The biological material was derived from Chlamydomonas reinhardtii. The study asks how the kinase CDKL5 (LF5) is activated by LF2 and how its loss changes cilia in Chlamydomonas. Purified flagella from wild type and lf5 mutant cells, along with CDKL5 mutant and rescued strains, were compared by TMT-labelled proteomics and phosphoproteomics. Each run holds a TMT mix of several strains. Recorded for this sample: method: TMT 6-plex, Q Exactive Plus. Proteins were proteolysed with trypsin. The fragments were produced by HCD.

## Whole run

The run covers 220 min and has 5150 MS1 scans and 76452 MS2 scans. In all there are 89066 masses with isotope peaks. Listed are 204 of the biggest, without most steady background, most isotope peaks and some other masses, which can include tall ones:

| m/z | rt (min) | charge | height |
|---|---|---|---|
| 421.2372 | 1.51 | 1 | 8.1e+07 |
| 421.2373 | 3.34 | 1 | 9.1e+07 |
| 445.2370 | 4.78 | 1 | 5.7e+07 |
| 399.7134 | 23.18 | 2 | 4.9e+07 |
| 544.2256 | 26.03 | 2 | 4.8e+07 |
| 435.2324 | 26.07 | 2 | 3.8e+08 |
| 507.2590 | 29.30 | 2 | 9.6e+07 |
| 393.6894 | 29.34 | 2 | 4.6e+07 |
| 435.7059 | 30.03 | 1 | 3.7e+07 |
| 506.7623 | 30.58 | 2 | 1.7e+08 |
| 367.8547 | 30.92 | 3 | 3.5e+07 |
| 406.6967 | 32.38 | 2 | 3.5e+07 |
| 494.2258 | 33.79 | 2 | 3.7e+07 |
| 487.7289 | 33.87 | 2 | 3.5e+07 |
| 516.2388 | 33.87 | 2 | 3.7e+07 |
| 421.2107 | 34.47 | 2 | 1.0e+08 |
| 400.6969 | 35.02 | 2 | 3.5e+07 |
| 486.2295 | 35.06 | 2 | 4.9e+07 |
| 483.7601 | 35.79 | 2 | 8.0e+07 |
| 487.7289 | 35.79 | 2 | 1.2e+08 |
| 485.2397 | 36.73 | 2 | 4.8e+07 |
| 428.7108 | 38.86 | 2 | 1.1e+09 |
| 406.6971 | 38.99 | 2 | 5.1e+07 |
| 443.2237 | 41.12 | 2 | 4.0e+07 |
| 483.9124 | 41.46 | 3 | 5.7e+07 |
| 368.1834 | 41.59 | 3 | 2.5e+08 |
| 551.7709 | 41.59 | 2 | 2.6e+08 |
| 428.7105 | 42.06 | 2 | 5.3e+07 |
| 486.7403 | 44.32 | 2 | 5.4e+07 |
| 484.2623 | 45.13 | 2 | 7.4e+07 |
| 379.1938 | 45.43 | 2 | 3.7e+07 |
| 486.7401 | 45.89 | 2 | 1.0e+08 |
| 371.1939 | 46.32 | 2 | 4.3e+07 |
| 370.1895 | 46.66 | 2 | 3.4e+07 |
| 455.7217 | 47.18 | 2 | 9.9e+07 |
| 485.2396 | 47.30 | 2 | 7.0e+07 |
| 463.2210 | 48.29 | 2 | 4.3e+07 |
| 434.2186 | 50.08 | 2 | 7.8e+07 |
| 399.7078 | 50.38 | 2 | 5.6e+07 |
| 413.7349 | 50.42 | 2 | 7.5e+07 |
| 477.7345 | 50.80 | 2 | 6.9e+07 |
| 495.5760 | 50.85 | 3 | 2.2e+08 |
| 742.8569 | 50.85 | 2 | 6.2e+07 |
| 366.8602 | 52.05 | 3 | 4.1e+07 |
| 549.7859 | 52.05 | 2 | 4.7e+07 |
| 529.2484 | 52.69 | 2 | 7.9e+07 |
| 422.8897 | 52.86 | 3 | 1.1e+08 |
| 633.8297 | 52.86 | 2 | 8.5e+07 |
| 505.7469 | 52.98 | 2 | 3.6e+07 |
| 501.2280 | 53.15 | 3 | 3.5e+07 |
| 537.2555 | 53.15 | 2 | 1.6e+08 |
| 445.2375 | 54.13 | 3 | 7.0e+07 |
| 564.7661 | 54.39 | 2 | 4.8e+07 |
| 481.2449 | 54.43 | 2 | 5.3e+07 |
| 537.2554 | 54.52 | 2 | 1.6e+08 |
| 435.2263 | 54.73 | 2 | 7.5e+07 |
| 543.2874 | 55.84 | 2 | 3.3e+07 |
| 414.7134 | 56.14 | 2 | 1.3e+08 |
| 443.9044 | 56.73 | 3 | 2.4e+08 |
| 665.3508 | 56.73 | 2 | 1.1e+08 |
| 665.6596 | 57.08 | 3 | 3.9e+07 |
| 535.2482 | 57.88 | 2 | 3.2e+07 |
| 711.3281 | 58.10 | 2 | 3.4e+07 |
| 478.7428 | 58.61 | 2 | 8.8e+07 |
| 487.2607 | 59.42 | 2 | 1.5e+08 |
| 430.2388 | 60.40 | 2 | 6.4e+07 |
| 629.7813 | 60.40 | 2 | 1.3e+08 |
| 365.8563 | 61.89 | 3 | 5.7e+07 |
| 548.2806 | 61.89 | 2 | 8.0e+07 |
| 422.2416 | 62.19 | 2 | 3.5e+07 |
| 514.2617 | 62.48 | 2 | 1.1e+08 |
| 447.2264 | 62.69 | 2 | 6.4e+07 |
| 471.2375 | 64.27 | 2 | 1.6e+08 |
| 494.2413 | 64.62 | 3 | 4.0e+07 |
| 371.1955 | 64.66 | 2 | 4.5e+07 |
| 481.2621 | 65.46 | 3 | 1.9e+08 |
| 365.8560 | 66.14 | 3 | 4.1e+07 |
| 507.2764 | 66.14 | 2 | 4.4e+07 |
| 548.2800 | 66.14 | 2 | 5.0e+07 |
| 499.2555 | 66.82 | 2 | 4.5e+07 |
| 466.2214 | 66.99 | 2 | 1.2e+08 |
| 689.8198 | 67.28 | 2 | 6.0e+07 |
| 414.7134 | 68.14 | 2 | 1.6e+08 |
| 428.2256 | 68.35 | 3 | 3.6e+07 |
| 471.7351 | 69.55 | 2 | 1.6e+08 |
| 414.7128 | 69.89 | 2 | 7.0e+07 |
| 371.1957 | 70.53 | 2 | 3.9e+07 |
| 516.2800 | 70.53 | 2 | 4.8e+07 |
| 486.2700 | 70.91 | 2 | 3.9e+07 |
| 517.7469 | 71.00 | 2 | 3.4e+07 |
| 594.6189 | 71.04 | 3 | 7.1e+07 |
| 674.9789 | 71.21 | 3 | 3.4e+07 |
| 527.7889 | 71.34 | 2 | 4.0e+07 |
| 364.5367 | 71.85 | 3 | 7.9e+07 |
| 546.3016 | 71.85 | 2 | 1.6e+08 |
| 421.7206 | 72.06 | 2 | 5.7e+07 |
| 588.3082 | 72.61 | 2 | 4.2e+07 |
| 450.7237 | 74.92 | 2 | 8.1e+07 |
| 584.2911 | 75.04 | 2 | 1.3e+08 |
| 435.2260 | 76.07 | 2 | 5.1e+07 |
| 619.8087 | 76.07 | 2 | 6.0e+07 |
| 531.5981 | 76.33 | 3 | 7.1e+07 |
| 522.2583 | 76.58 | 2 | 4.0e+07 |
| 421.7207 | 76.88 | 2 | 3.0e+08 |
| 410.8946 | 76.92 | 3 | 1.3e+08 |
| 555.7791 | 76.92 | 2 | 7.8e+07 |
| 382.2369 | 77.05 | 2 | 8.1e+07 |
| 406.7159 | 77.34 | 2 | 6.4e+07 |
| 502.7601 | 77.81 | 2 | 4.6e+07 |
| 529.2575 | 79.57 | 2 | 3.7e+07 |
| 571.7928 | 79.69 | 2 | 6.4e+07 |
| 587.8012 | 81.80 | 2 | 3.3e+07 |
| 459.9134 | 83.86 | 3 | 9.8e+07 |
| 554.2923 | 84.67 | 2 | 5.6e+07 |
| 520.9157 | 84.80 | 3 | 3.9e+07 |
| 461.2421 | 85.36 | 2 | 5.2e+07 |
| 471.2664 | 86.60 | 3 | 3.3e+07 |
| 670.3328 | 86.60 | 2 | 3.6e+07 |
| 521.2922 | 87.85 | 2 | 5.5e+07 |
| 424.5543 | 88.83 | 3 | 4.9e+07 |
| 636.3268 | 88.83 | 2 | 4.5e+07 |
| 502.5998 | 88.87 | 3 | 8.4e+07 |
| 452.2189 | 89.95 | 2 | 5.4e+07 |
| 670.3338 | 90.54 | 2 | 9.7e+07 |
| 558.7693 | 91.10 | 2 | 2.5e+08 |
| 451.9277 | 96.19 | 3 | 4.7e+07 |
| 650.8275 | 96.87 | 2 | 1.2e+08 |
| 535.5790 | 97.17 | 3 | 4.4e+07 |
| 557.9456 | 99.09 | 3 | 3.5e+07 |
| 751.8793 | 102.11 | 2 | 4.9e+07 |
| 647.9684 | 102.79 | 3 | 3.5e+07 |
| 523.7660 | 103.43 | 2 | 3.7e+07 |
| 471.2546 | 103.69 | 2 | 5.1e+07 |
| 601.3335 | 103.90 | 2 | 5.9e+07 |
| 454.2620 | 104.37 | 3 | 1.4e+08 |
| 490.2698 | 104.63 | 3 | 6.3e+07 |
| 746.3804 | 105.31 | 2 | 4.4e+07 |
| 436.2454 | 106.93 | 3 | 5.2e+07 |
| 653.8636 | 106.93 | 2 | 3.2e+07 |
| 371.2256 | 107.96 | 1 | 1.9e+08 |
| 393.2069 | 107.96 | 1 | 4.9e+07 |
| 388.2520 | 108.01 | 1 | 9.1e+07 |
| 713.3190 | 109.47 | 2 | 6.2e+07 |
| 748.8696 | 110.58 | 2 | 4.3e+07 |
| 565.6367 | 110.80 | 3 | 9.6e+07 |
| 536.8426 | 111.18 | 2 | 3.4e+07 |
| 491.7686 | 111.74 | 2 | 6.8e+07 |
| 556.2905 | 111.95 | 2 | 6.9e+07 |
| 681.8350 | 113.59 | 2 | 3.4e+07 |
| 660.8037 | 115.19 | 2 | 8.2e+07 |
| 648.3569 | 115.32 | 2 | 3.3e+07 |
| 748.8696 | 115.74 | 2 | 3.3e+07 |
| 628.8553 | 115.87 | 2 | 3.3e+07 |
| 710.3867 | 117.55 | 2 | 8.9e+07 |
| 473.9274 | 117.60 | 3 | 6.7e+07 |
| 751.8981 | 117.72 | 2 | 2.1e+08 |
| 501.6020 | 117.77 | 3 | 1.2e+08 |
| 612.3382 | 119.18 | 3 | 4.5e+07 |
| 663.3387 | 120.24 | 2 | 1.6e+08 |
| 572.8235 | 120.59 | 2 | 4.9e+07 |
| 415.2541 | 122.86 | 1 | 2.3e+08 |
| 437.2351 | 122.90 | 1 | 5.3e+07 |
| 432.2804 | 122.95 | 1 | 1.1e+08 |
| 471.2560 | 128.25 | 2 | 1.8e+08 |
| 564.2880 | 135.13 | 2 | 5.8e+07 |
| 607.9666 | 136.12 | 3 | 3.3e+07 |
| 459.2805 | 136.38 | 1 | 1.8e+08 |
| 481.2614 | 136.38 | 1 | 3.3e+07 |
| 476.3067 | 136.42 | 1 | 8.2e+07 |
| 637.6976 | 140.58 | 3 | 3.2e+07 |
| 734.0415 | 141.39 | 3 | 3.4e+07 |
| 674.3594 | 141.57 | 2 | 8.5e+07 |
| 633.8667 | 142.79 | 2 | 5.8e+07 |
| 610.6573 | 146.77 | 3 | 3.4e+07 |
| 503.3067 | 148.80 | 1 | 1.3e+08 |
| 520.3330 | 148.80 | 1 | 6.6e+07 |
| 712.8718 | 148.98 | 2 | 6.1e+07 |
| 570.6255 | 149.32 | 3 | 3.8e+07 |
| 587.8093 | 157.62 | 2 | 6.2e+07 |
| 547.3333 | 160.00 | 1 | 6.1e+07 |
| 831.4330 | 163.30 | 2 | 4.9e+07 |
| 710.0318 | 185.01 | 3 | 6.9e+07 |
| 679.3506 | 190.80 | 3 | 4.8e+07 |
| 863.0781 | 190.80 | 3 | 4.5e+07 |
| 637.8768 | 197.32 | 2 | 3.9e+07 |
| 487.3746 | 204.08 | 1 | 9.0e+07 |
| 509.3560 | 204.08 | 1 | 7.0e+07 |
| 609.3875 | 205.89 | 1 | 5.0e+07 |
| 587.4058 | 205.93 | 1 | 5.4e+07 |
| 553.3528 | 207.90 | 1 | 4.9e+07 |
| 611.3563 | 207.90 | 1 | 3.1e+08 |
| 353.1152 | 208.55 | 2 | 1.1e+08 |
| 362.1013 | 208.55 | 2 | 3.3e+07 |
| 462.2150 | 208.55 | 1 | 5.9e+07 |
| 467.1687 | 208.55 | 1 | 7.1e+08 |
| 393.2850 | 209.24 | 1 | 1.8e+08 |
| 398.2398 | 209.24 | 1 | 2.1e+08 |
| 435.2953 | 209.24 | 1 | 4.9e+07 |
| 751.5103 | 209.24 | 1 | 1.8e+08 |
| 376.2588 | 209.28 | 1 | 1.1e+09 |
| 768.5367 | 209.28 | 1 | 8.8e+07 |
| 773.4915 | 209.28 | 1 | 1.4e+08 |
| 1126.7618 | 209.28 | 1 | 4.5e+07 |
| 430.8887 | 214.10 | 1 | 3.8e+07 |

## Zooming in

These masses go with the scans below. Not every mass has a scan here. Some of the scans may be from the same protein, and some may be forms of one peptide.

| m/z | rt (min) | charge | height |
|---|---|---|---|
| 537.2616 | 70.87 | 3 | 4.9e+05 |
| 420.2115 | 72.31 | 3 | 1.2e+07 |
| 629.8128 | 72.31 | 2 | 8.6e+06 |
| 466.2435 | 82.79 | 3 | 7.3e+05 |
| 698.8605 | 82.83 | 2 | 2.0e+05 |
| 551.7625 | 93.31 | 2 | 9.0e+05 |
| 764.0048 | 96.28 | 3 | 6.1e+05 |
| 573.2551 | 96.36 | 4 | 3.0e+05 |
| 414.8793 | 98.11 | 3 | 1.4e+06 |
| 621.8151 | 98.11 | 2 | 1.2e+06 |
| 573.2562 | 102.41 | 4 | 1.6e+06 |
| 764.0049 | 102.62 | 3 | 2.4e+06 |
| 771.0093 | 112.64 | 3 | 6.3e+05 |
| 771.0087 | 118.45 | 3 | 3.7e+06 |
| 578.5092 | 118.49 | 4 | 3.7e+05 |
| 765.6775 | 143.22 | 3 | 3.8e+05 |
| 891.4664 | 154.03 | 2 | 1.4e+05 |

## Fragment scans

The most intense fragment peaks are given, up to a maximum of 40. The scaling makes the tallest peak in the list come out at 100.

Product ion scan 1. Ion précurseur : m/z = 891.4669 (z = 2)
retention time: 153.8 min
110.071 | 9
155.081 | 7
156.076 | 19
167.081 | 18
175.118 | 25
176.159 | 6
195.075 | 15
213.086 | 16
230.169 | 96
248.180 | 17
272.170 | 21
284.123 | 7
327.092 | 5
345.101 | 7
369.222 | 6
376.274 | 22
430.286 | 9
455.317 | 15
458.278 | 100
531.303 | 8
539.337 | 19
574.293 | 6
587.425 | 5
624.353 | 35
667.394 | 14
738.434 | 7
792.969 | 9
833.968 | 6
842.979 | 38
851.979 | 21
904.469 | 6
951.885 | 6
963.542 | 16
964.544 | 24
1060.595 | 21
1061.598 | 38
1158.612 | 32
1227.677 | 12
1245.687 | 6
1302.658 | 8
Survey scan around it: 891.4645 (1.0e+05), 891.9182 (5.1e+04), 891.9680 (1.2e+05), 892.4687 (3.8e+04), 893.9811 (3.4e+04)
Annotation: nothing assigned
Matches: no reliable match

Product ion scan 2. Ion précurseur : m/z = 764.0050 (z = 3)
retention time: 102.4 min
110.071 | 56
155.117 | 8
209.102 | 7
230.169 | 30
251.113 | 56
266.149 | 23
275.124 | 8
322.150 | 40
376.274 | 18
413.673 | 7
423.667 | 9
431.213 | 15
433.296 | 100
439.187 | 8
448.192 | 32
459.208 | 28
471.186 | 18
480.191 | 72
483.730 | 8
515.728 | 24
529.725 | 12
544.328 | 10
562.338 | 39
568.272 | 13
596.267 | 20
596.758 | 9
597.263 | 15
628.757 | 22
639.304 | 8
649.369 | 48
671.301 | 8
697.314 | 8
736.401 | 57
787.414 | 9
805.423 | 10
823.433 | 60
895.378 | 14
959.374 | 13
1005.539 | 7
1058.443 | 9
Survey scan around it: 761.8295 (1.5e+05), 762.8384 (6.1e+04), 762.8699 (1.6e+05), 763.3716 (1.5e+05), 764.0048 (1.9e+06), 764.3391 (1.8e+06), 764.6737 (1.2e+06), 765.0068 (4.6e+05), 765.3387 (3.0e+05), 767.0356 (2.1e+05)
Annotation: 376.274 y1, 433.296 y2, 562.338 y3, 649.369 y4, 736.401 y5, 823.433 y6, 251.113 b2, 322.150 b3, 459.208 b4, 596.267 b5, 697.314 b6, 959.374 b8, 480.191 b8^2, 1058.443 b9, 529.725 b9^2, 544.328 y3-H2O, 805.423 y6-H2O, 1005.539 y8-H3PO4, 413.673 b7-H2O^2, 895.378 b8-CH4SO, 471.186 b8-H2O^2, 628.757 b11-H3PO4^2, 431.213 a4, 568.272 a5, 209.102 int(HA), 275.124 int(HH), 110.071 immonium H, 230.169 cleaved tag
Matches: {"[+42.0106]-AHAHHTM[+15.9949]DVES[+79.9663]LSSSEGK[+229.1629]": 0.99}
Source protein: GPR1/FUN34/yaaH family protein (CHLRE_17g702950v5, A0A2K3CP19)

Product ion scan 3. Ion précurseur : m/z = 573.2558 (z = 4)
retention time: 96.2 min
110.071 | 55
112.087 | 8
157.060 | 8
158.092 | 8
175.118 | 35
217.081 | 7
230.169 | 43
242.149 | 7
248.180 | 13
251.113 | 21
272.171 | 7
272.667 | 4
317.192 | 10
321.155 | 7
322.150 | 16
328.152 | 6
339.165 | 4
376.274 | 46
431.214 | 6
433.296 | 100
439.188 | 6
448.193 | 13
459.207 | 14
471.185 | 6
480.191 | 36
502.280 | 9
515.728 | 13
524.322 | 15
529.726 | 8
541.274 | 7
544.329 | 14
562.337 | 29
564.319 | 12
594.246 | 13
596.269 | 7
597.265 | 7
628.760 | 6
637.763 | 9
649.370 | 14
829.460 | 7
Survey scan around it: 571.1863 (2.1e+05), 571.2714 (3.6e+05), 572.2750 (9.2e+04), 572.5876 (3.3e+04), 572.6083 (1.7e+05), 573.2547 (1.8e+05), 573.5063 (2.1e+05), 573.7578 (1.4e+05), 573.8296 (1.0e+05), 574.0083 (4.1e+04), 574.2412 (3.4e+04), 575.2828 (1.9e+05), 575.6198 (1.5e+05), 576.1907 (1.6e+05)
Annotation: 376.274 y1, 433.296 y2, 562.337 y3, 649.370 y4, 251.113 b2, 322.150 b3, 459.207 b4, 596.269 b5, 480.191 b8^2, 529.726 b9^2, 594.246 b10^2, 637.763 b11^2, 544.329 y3-H2O, 272.667 y3-H2O^2, 471.185 b8-H2O^2, 628.760 b11-H2O^2, 431.214 a4, 217.081 int(ES), 110.071 immonium H, 230.169 cleaved tag
Matches: {"[+42.0106]-AHAHHTM[+15.9949]DVESLS[+79.9663]SSEGK[+229.1629]": 0.40, "[+42.0106]-AHAHHTM[+15.9949]DVESLSS[+79.9663]SEGK[+229.1629]": 0.35, "[+42.0106]-AHAHHTM[+15.9949]DVES[+79.9663]LSSSEGK[+229.1629]": 0.20}
Source protein: GPR1/FUN34/yaaH family protein (CHLRE_17g702950v5, A0A2K3CP19)

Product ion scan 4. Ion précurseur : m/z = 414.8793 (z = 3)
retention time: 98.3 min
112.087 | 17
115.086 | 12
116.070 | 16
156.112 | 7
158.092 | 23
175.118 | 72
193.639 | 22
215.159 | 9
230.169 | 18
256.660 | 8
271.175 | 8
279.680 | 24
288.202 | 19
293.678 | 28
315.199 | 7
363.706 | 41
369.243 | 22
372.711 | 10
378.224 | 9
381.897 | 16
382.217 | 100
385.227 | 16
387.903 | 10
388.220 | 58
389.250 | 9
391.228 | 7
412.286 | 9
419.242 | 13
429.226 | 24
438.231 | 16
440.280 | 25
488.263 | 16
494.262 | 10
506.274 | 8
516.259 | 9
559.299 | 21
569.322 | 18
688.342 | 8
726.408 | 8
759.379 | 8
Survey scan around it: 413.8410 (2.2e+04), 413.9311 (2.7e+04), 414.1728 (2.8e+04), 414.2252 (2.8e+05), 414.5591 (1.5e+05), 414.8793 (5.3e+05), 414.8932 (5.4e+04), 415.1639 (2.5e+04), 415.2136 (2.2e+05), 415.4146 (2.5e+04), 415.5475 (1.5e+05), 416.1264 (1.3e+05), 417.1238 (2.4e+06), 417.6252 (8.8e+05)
Annotation: 175.118 y1, 288.202 y2, 419.242 y3, 193.639 b1^2, 293.678 b3^2, 158.092 y1-NH3, 271.175 y2-NH3, 488.263 y4-H3PO4, 559.299 y5-H3PO4, 688.342 y6-H3PO4, 759.379 y7-H3PO4, 440.280 b2-NH3, 569.322 b3-NH3, 726.408 b5-H3PO4, 363.706 b5-H3PO4^2, 429.226 b6-H3PO4^2, 382.217 p-H3PO4^3, 112.087 immonium R-NH3, 230.169 cleaved tag
Matches: {"[+229.1629]-RAEAS[+79.9663]MLR": 0.99}
Source protein: Cilia- and flagella-associated protein 53 (CFAP53, A8IRJ7)

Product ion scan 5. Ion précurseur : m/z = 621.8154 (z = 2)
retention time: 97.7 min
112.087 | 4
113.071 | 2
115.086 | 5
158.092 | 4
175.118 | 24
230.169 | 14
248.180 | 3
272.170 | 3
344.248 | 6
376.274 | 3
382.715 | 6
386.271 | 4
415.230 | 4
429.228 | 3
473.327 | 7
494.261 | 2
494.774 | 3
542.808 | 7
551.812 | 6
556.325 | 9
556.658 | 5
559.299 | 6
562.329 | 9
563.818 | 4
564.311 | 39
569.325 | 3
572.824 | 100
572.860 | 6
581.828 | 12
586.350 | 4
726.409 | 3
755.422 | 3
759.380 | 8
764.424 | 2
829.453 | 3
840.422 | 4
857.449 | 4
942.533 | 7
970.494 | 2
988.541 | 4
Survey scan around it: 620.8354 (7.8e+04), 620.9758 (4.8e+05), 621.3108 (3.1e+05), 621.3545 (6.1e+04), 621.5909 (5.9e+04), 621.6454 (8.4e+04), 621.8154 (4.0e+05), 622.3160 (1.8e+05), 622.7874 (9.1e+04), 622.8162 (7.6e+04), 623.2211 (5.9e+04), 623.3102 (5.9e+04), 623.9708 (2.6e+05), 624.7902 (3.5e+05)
Annotation: 175.118 y1, 386.271 b1, 586.350 b3, 158.092 y1-NH3, 559.299 y5-H3PO4, 759.380 y7-H3PO4, 569.325 b3-NH3, 726.409 b5-H3PO4, 857.449 b6-H3PO4, 429.228 b6-H3PO4^2, 572.824 p-H3PO4^2, 112.087 immonium R-NH3, 230.169 cleaved tag
Matches: {"[+229.1629]-RAEAS[+79.9663]MLR": 0.99}
Source protein: Cilia- and flagella-associated protein 53 (CFAP53, A8IRJ7)

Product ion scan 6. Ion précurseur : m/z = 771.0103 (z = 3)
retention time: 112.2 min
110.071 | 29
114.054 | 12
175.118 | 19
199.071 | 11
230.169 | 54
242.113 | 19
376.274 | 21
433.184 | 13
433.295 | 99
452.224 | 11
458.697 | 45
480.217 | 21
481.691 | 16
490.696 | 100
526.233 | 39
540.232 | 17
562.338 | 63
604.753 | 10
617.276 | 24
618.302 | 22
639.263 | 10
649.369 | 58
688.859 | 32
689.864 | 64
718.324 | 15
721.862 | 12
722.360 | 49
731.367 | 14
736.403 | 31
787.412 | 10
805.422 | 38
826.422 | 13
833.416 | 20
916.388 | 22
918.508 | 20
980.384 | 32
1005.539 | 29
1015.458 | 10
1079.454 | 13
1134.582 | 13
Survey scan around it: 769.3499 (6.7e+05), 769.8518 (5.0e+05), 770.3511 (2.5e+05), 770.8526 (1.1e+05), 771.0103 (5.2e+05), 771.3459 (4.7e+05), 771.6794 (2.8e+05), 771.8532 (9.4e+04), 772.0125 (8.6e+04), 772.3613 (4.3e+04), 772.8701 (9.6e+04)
Annotation: 376.274 y1, 433.295 y2, 562.338 y3, 649.369 y4, 736.403 y5, 114.054 b1, 242.113 b2, 480.217 b4, 617.276 b5, 718.324 b6, 433.184 b7^2, 980.384 b8, 490.696 b8^2, 1079.454 b9, 540.232 b9^2, 604.753 b10^2, 805.422 y6-H3PO4, 918.508 y7-H3PO4, 1005.539 y8-H3PO4, 1134.582 y9-H3PO4, 916.388 b8-CH4SO, 481.691 b8-H2O^2, 1015.458 b9-CH4SO, 639.263 b11-H2O^2, 452.224 a4, 110.071 immonium H, 230.169 cleaved tag
Matches: {"[+42.0106]-AQTHHTM[+15.9949]DVESLS[+79.9663]SSEGK[+229.1629]": 0.65, "[+42.0106]-AQTHHTM[+15.9949]DVES[+79.9663]LSSSEGK[+229.1629]": 0.25, "[+42.0106]-AQTHHTM[+15.9949]DVESLSS[+79.9663]SEGK[+229.1629]": 0.05}
Source protein: a variant or close relative of GPR1/FUN34/yaaH family protein (CHLRE_17g702950v5, A0A2K3CP19)

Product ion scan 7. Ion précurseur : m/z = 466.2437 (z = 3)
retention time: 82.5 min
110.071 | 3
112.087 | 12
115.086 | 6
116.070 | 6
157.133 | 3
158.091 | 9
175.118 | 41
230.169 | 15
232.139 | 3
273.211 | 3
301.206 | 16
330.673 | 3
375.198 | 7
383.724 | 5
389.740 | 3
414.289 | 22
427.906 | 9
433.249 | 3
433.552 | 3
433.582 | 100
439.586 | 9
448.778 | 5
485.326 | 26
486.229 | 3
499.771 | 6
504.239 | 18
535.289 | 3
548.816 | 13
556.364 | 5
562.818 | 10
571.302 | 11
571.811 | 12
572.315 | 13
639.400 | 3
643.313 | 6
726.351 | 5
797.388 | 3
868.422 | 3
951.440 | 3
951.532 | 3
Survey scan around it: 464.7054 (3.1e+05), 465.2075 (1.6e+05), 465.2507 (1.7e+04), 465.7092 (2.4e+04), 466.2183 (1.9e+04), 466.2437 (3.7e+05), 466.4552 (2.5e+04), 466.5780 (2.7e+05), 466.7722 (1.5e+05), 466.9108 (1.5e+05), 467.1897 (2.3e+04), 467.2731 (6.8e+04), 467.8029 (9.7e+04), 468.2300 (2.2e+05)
Annotation: 175.118 y1, 375.198 y3, 504.239 y4, 330.673 y5^2, 301.206 b1, 414.289 b2, 485.326 b3, 556.364 b4, 158.091 y1-NH3, 486.229 y4-H2O, 643.313 y5-NH3, 499.771 y9-H3PO4^2, 639.400 b5-H3PO4, 562.818 b9-H3PO4^2, 273.211 a1, 433.582 p-H3PO4^3, 112.087 immonium R-NH3, 230.169 cleaved tag
Matches: {"[+229.1629]-ALAAT[+79.9663]REAER": 0.99}
Source protein: Cilia- and flagella-associated protein 53 (CFAP53, A8IRJ7)

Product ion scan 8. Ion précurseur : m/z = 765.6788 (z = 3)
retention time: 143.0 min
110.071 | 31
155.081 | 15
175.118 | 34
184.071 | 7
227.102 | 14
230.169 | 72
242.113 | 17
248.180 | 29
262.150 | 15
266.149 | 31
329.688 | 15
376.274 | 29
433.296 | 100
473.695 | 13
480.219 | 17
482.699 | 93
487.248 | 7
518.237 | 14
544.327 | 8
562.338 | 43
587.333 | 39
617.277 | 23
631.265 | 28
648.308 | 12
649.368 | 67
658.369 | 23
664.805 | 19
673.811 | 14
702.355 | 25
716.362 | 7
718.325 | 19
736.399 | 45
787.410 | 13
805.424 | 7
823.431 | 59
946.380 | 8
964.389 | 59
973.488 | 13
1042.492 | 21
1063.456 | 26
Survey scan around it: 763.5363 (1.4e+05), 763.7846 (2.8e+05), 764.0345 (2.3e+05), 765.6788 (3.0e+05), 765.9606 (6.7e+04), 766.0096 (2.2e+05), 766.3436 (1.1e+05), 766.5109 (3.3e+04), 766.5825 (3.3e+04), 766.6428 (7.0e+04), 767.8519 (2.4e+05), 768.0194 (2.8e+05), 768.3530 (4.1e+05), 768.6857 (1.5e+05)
Annotation: 376.274 y1, 433.296 y2, 562.338 y3, 649.368 y4, 736.399 y5, 823.431 y6, 242.113 b2, 480.219 b4, 617.277 b5, 718.325 b6, 964.389 b8, 482.699 b8^2, 1063.456 b9, 544.327 y3-H2O, 805.424 y6-H2O, 1042.492 y17-H3PO4^2, 946.380 b8-H2O, 473.695 b8-H2O^2, 631.265 b11-H3PO4^2, 110.071 immonium H, 230.169 cleaved tag
Matches: {"[+42.0106]-AQTHHTMDVES[+79.9663]LSSSEGK[+229.1629]": 0.99}
Source protein: a variant or close relative of GPR1/FUN34/yaaH family protein (CHLRE_17g702950v5, A0A2K3CP19)

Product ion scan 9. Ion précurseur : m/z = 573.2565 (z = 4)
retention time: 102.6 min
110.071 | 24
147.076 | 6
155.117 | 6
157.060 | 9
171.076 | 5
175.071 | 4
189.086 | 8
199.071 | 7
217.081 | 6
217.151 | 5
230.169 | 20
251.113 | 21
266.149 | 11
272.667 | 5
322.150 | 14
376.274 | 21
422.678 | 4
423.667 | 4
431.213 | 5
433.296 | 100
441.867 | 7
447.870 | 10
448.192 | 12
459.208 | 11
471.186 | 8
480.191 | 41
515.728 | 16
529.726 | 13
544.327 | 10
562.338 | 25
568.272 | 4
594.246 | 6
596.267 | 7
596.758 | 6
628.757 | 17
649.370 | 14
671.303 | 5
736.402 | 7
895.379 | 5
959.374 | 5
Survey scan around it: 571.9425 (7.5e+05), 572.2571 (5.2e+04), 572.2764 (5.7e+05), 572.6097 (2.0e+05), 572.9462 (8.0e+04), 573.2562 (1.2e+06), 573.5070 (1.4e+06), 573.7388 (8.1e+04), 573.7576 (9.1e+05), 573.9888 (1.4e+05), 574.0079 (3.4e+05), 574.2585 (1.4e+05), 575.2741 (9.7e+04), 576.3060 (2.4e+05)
Same neutral mass as scan 2, at another charge and at about the same time. Shared peaks include that scan's b8, b8^2, b9^2, y1, y2, y3, y4 and y5.
Annotation: 376.274 y1, 433.296 y2, 217.151 y2^2, 562.338 y3, 649.370 y4, 736.402 y5, 251.113 b2, 322.150 b3, 459.208 b4, 596.267 b5, 422.678 b7^2, 959.374 b8, 480.191 b8^2, 529.726 b9^2, 594.246 b10^2, 544.327 y3-H2O, 272.667 y3-H2O^2, 895.379 b8-CH4SO, 471.186 b8-H2O^2, 628.757 b11-H3PO4^2, 431.213 a4, 568.272 a5, 147.076 int(SS-CO), 157.060 int(SS-H2O), 175.071 int(SS), 189.086 int(SE-CO), 199.071 int(SE-H2O), 217.081 int(SE), 110.071 immonium H, 230.169 cleaved tag
Matches: {"[+42.0106]-AHAHHTM[+15.9949]DVES[+79.9663]LSSSEGK[+229.1629]": 0.90, "[+42.0106]-AHAHHTM[+15.9949]DVESLS[+79.9663]SSEGK[+229.1629]": 0.05}
Source protein: GPR1/FUN34/yaaH family protein (CHLRE_17g702950v5, A0A2K3CP19)

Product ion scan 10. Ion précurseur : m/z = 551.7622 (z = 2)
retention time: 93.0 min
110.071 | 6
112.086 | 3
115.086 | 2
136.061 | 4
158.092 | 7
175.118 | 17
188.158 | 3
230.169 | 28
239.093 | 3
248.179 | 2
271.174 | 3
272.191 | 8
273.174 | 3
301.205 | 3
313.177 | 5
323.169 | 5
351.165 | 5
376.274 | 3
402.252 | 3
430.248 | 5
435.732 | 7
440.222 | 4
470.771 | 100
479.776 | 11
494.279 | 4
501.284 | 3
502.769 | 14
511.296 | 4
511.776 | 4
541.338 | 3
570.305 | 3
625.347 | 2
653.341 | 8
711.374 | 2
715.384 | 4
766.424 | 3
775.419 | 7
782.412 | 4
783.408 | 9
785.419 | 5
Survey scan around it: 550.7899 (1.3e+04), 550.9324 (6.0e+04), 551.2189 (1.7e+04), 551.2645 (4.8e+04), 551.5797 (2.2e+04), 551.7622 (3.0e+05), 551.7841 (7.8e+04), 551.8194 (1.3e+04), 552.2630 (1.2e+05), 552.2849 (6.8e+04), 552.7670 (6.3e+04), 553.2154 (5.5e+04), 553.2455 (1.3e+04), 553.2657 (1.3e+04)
Annotation: 175.118 y1, 301.205 b1, 430.248 b2, 501.284 b3, 158.092 y1-NH3, 271.174 y2-NH3, 570.305 b4-H3PO4, 402.252 a2, 502.769 p-H3PO4^2, 112.086 immonium R-NH3, 230.169 cleaved tag
Matches: {"[+229.1629]-AEAS[+79.9663]M[+15.9949]LR": 0.80}
Source protein: Cilia- and flagella-associated protein 53 (CFAP53, A8IRJ7), if the peptide is right

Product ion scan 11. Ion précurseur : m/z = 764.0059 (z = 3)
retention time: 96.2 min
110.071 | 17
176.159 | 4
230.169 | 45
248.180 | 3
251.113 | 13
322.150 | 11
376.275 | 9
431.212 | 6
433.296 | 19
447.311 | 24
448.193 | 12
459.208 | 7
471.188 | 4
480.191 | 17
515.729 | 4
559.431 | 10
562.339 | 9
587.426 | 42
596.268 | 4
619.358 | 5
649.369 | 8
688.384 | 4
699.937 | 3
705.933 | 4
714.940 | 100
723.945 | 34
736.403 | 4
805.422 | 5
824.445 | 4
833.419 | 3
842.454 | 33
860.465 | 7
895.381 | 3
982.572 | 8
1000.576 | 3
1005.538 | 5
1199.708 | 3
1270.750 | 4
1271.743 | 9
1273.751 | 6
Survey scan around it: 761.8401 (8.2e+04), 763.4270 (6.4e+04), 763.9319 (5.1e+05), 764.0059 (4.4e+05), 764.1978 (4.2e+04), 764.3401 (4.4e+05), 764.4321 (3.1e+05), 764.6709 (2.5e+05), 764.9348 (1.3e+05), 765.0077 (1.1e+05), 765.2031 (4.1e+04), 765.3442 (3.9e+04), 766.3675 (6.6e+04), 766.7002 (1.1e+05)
The same neutral mass as scan 9, in a different charge state, but 6 min earlier. A modification may sit on another residue here, which would move the fragments between the two sites. The peaks in common include that scan's b4, b5, b8^2, y1, y2, y3, y4 and y5.
Annotation: 376.275 y1, 433.296 y2, 562.339 y3, 649.369 y4, 736.403 y5, 251.113 b2, 322.150 b3, 459.208 b4, 596.268 b5, 480.191 b8^2, 805.422 y6-H3PO4, 1005.538 y8-H3PO4, 895.381 b8-CH4SO, 471.188 b8-H2O^2, 431.212 a4, 110.071 immonium H, 230.169 cleaved tag
Matches: {"[+42.0106]-AHAHHTM[+15.9949]DVESLS[+79.9663]SSEGK[+229.1629]": 0.70, "[+42.0106]-AHAHHTM[+15.9949]DVES[+79.9663]LSSSEGK[+229.1629]": 0.20, "[+42.0106]-AHAHHTM[+15.9949]DVESLSS[+79.9663]SEGK[+229.1629]": 0.05}
Source protein: GPR1/FUN34/yaaH family protein (CHLRE_17g702950v5, A0A2K3CP19)

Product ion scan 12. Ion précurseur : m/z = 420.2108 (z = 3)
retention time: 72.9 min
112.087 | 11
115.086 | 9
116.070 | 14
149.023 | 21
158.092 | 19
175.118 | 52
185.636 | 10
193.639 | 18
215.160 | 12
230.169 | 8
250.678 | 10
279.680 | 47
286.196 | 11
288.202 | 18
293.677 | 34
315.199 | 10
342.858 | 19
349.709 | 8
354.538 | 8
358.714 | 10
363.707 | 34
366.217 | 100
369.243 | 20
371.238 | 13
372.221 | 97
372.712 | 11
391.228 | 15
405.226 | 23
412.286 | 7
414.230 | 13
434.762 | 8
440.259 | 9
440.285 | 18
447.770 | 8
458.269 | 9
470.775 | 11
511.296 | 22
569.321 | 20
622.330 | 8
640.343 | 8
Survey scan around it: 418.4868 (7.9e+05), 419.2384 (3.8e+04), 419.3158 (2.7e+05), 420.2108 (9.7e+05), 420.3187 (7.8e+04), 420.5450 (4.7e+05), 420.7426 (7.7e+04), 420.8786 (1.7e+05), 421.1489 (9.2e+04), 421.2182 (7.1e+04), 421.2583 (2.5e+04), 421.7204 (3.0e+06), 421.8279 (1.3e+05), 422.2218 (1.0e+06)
Relative to scan 4, this peptide measures about 15.99 Da heavier. Recurring here: scan 4's b1^2, b3^2, y1 and y2.
Annotation: 175.118 y1, 288.202 y2, 193.639 b1^2, 293.677 b3^2, 158.092 y1-NH3, 371.238 y3-CH4SO, 440.285 b2-NH3, 569.321 b3-NH3, 363.707 b5-H3PO4^2, 112.087 immonium R-NH3, 230.169 cleaved tag
Matches: {"[+229.1629]-RAEAS[+79.9663]M[+15.9949]LR": 0.99}
Source protein: Cilia- and flagella-associated protein 53 (CFAP53, A8IRJ7)

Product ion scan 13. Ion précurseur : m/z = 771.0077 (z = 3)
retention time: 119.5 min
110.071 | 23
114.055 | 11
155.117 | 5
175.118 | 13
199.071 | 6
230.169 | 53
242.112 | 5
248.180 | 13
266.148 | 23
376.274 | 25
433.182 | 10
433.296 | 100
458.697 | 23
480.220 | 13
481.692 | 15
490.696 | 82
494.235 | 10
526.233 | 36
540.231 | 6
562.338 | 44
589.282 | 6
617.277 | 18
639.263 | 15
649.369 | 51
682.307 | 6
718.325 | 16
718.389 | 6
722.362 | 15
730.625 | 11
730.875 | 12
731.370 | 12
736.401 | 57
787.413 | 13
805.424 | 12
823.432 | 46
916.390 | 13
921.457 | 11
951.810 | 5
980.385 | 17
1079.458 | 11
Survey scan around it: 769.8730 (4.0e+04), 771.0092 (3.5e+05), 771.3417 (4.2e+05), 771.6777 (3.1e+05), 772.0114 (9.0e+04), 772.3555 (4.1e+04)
Against scan 8, this peptide measures about 15.99 Da heavier. The peaks in common include scan 8's b5, b6, y1, y2, y3, y4, y5 and y6. Shifted by that mass, divided by the ion's charge: that scan's b8 to 980.385, b8^2 to 490.696, b9 to 1079.458.
Annotation: 376.274 y1, 433.296 y2, 562.338 y3, 649.369 y4, 736.401 y5, 823.432 y6, 916.390 y14^2, 114.055 b1, 242.112 b2, 480.220 b4, 617.277 b5, 718.325 b6, 433.182 b7^2, 980.385 b8, 490.696 b8^2, 1079.458 b9, 540.231 b9^2, 718.389 y5-H2O, 805.424 y6-H2O, 481.692 b8-H2O^2, 639.263 b11-H3PO4^2, 589.282 a5, 110.071 immonium H, 230.169 cleaved tag
Matches: {"[+42.0106]-AQTHHTM[+15.9949]DVES[+79.9663]LSSSEGK[+229.1629]": 0.99}
Source protein: a variant or close relative of GPR1/FUN34/yaaH family protein (CHLRE_17g702950v5, A0A2K3CP19)

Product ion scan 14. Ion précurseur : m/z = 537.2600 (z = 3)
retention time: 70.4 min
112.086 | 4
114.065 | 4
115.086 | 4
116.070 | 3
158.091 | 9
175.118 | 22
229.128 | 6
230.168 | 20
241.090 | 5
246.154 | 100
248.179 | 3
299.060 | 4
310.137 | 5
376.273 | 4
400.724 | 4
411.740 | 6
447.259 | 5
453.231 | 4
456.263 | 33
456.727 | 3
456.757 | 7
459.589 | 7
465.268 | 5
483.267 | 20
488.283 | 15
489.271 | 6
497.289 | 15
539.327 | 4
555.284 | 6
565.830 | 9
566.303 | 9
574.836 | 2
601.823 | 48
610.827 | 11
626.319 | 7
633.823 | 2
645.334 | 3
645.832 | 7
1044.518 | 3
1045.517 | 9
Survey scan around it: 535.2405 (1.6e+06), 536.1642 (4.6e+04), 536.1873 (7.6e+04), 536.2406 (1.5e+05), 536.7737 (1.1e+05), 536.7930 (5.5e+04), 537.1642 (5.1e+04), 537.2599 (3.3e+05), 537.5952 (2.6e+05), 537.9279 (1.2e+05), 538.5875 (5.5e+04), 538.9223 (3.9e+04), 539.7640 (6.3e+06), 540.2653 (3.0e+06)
Annotation: 175.118 y1, 246.154 y2, 555.284 y5, 626.319 y6, 158.091 y1-NH3, 229.128 y2-NH3, 645.334 y9-NH3^2, 633.823 b9-H3PO4^2, 310.137 int(PPD), 112.086 immonium R-NH3, 230.168 cleaved tag
Matches: {"[+42.0106]-M[+15.9949]NK[+229.1629]S[+79.9663]RAPPDAR": 0.35}
Source protein: Cilia- and flagella-associated protein 53 (CFAP53, A8IRJ7), if the peptide is right

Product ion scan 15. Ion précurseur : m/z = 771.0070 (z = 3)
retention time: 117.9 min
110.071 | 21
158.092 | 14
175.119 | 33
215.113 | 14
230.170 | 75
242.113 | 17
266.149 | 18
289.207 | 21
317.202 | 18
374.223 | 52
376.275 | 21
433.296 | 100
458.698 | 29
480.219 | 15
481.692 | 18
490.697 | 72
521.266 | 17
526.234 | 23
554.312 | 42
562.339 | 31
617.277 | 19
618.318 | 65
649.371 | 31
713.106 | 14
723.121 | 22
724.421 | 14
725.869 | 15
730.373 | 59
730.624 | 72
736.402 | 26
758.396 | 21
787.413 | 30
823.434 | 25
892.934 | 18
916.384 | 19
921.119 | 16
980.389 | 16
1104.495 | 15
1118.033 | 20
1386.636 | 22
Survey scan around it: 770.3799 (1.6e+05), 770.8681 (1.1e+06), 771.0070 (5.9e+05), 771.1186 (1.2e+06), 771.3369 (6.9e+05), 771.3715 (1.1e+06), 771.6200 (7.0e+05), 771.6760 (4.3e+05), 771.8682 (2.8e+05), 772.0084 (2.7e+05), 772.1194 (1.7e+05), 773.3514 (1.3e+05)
Same precursor as scan 13, but 2 min earlier. Shared peaks include scan 13's b8, b8^2, y1, y2, y3, y4, y5 and y6.
Annotation: 376.275 y1, 433.296 y2, 562.339 y3, 649.371 y4, 736.402 y5, 823.434 y6, 242.113 b2, 480.219 b4, 617.277 b5, 980.389 b8, 490.697 b8^2, 916.384 b8-CH4SO, 481.692 b8-H2O^2, 110.071 immonium H, 230.170 cleaved tag
Matches: {"[+42.0106]-AQTHHTM[+15.9949]DVES[+79.9663]LSSSEGK[+229.1629]": 0.90, "[+42.0106]-AQTHHT[+79.9663]M[+15.9949]DVESLSSSEGK[+229.1629]": 0.05}
Source protein: a variant or close relative of GPR1/FUN34/yaaH family protein (CHLRE_17g702950v5, A0A2K3CP19)

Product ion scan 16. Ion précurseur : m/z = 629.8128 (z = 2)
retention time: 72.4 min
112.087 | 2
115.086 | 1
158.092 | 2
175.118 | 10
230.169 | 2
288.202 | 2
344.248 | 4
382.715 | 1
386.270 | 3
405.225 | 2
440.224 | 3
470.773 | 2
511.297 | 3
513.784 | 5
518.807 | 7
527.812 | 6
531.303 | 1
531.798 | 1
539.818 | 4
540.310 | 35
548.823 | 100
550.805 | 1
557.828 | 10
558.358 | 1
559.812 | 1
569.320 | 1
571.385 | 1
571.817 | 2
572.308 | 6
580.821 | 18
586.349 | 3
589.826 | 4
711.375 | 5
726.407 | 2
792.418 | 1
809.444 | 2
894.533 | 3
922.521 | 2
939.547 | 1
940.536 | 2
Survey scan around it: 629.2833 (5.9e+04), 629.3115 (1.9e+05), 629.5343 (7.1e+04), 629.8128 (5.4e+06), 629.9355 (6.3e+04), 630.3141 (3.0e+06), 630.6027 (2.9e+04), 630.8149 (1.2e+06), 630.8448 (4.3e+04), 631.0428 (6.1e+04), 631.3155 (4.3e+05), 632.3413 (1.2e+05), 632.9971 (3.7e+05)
Relative to scan 5, this peptide measures about 15.99 Da heavier. Shared peaks include scan 5's b1, b3 and y1.
Annotation: 175.118 y1, 288.202 y2, 386.270 b1, 586.349 b3, 158.092 y1-NH3, 569.320 b3-NH3, 726.407 b5-H3PO4, 558.358 a3, 580.821 p-H3PO4^2, 112.087 immonium R-NH3, 230.169 cleaved tag
Matches: {"[+229.1629]-RAEAS[+79.9663]M[+15.9949]LR": 0.99}
Source protein: Cilia- and flagella-associated protein 53 (CFAP53, A8IRJ7)

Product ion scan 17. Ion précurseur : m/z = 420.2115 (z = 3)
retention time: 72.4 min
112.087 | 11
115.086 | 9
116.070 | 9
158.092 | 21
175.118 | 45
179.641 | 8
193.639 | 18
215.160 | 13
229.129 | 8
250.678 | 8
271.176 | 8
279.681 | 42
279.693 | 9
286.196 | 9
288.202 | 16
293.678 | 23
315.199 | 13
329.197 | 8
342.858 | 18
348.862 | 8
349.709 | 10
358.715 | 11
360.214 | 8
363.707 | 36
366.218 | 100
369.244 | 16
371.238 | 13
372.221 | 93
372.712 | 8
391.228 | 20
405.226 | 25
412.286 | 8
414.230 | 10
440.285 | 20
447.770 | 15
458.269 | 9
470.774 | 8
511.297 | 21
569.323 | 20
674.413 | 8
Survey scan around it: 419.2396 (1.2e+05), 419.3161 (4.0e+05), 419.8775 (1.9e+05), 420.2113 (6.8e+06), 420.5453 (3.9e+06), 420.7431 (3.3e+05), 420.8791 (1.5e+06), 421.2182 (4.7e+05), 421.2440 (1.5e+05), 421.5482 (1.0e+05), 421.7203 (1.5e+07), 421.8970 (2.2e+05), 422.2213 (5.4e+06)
Same precursor as scan 12. The peaks in common include that scan's b1^2, b3^2, y1 and y2.
Annotation: 175.118 y1, 288.202 y2, 193.639 b1^2, 293.678 b3^2, 329.197 b4^2, 158.092 y1-NH3, 271.176 y2-NH3, 371.238 y3-CH4SO, 440.285 b2-NH3, 569.323 b3-NH3, 363.707 b5-H3PO4^2, 112.087 immonium R-NH3
Matches: {"[+229.1629]-RAEAS[+79.9663]M[+15.9949]LR": 0.99}
Source protein: Cilia- and flagella-associated protein 53 (CFAP53, A8IRJ7)

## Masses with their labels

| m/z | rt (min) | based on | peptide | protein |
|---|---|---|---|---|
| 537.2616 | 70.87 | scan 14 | [+42.0106]-M[+15.9949]NK[+229.1629]S[+79.9663]RAPPDAR (only a guess) | CFAP53, if the peptide is right |
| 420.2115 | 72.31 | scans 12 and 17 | [+229.1629]-RAEAS[+79.9663]M[+15.9949]LR | CFAP53 |
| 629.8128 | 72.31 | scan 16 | [+229.1629]-RAEAS[+79.9663]M[+15.9949]LR | CFAP53 |
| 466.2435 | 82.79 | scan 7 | [+229.1629]-ALAAT[+79.9663]REAER | CFAP53 |
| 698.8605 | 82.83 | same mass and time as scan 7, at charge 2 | [+229.1629]-ALAAT[+79.9663]REAER | CFAP53 |
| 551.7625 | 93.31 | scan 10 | [+229.1629]-AEAS[+79.9663]M[+15.9949]LR (uncertain) | CFAP53, if the peptide is right |
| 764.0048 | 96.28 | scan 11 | [+42.0106]-AHAHHTM[+15.9949]DVESLS[+79.9663]SSEGK[+229.1629] (site uncertain) | GPR1/FUN34/yaaH family protein (A0A2K3CP19) |
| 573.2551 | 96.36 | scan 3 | [+42.0106]-AHAHHTM[+15.9949]DVESLS[+79.9663]SSEGK[+229.1629] (site uncertain) | GPR1/FUN34/yaaH family protein (A0A2K3CP19) |
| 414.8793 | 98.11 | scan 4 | [+229.1629]-RAEAS[+79.9663]MLR | CFAP53 |
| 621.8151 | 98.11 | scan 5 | [+229.1629]-RAEAS[+79.9663]MLR | CFAP53 |
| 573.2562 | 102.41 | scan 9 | [+42.0106]-AHAHHTM[+15.9949]DVES[+79.9663]LSSSEGK[+229.1629] (site uncertain) | GPR1/FUN34/yaaH family protein (A0A2K3CP19) |
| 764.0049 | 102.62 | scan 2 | [+42.0106]-AHAHHTM[+15.9949]DVES[+79.9663]LSSSEGK[+229.1629] | GPR1/FUN34/yaaH family protein (A0A2K3CP19) |
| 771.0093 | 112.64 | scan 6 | [+42.0106]-AQTHHTM[+15.9949]DVESLS[+79.9663]SSEGK[+229.1629] (site uncertain) | a variant or close relative of GPR1/FUN34/yaaH family protein (A0A2K3CP19) |
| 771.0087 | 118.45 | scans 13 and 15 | [+42.0106]-AQTHHTM[+15.9949]DVES[+79.9663]LSSSEGK[+229.1629] | a variant or close relative of GPR1/FUN34/yaaH family protein (A0A2K3CP19) |
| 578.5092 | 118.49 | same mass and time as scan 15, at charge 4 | [+42.0106]-AQTHHTM[+15.9949]DVES[+79.9663]LSSSEGK[+229.1629] (site uncertain) | a variant or close relative of GPR1/FUN34/yaaH family protein (A0A2K3CP19) |
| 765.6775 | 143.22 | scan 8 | [+42.0106]-AQTHHTMDVES[+79.9663]LSSSEGK[+229.1629] | a variant or close relative of GPR1/FUN34/yaaH family protein (A0A2K3CP19) |
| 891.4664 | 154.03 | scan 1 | unlabelled | - |

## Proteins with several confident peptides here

- Scans 2, 3, 6, 8, 9, 11, 13 and 15: 2 peptides of GPR1/FUN34/yaaH family protein (CHLRE_17g702950v5, A0A2K3CP19) or of its close relatives.
- Scans 4, 5, 7, 12, 16 and 17: 2 peptides of Cilia- and flagella-associated protein 53 (CFAP53, A8IRJ7). These scans cover residues 111-120 and 220-227 of its 482 residues. Scans 10 and 14 may belong here too.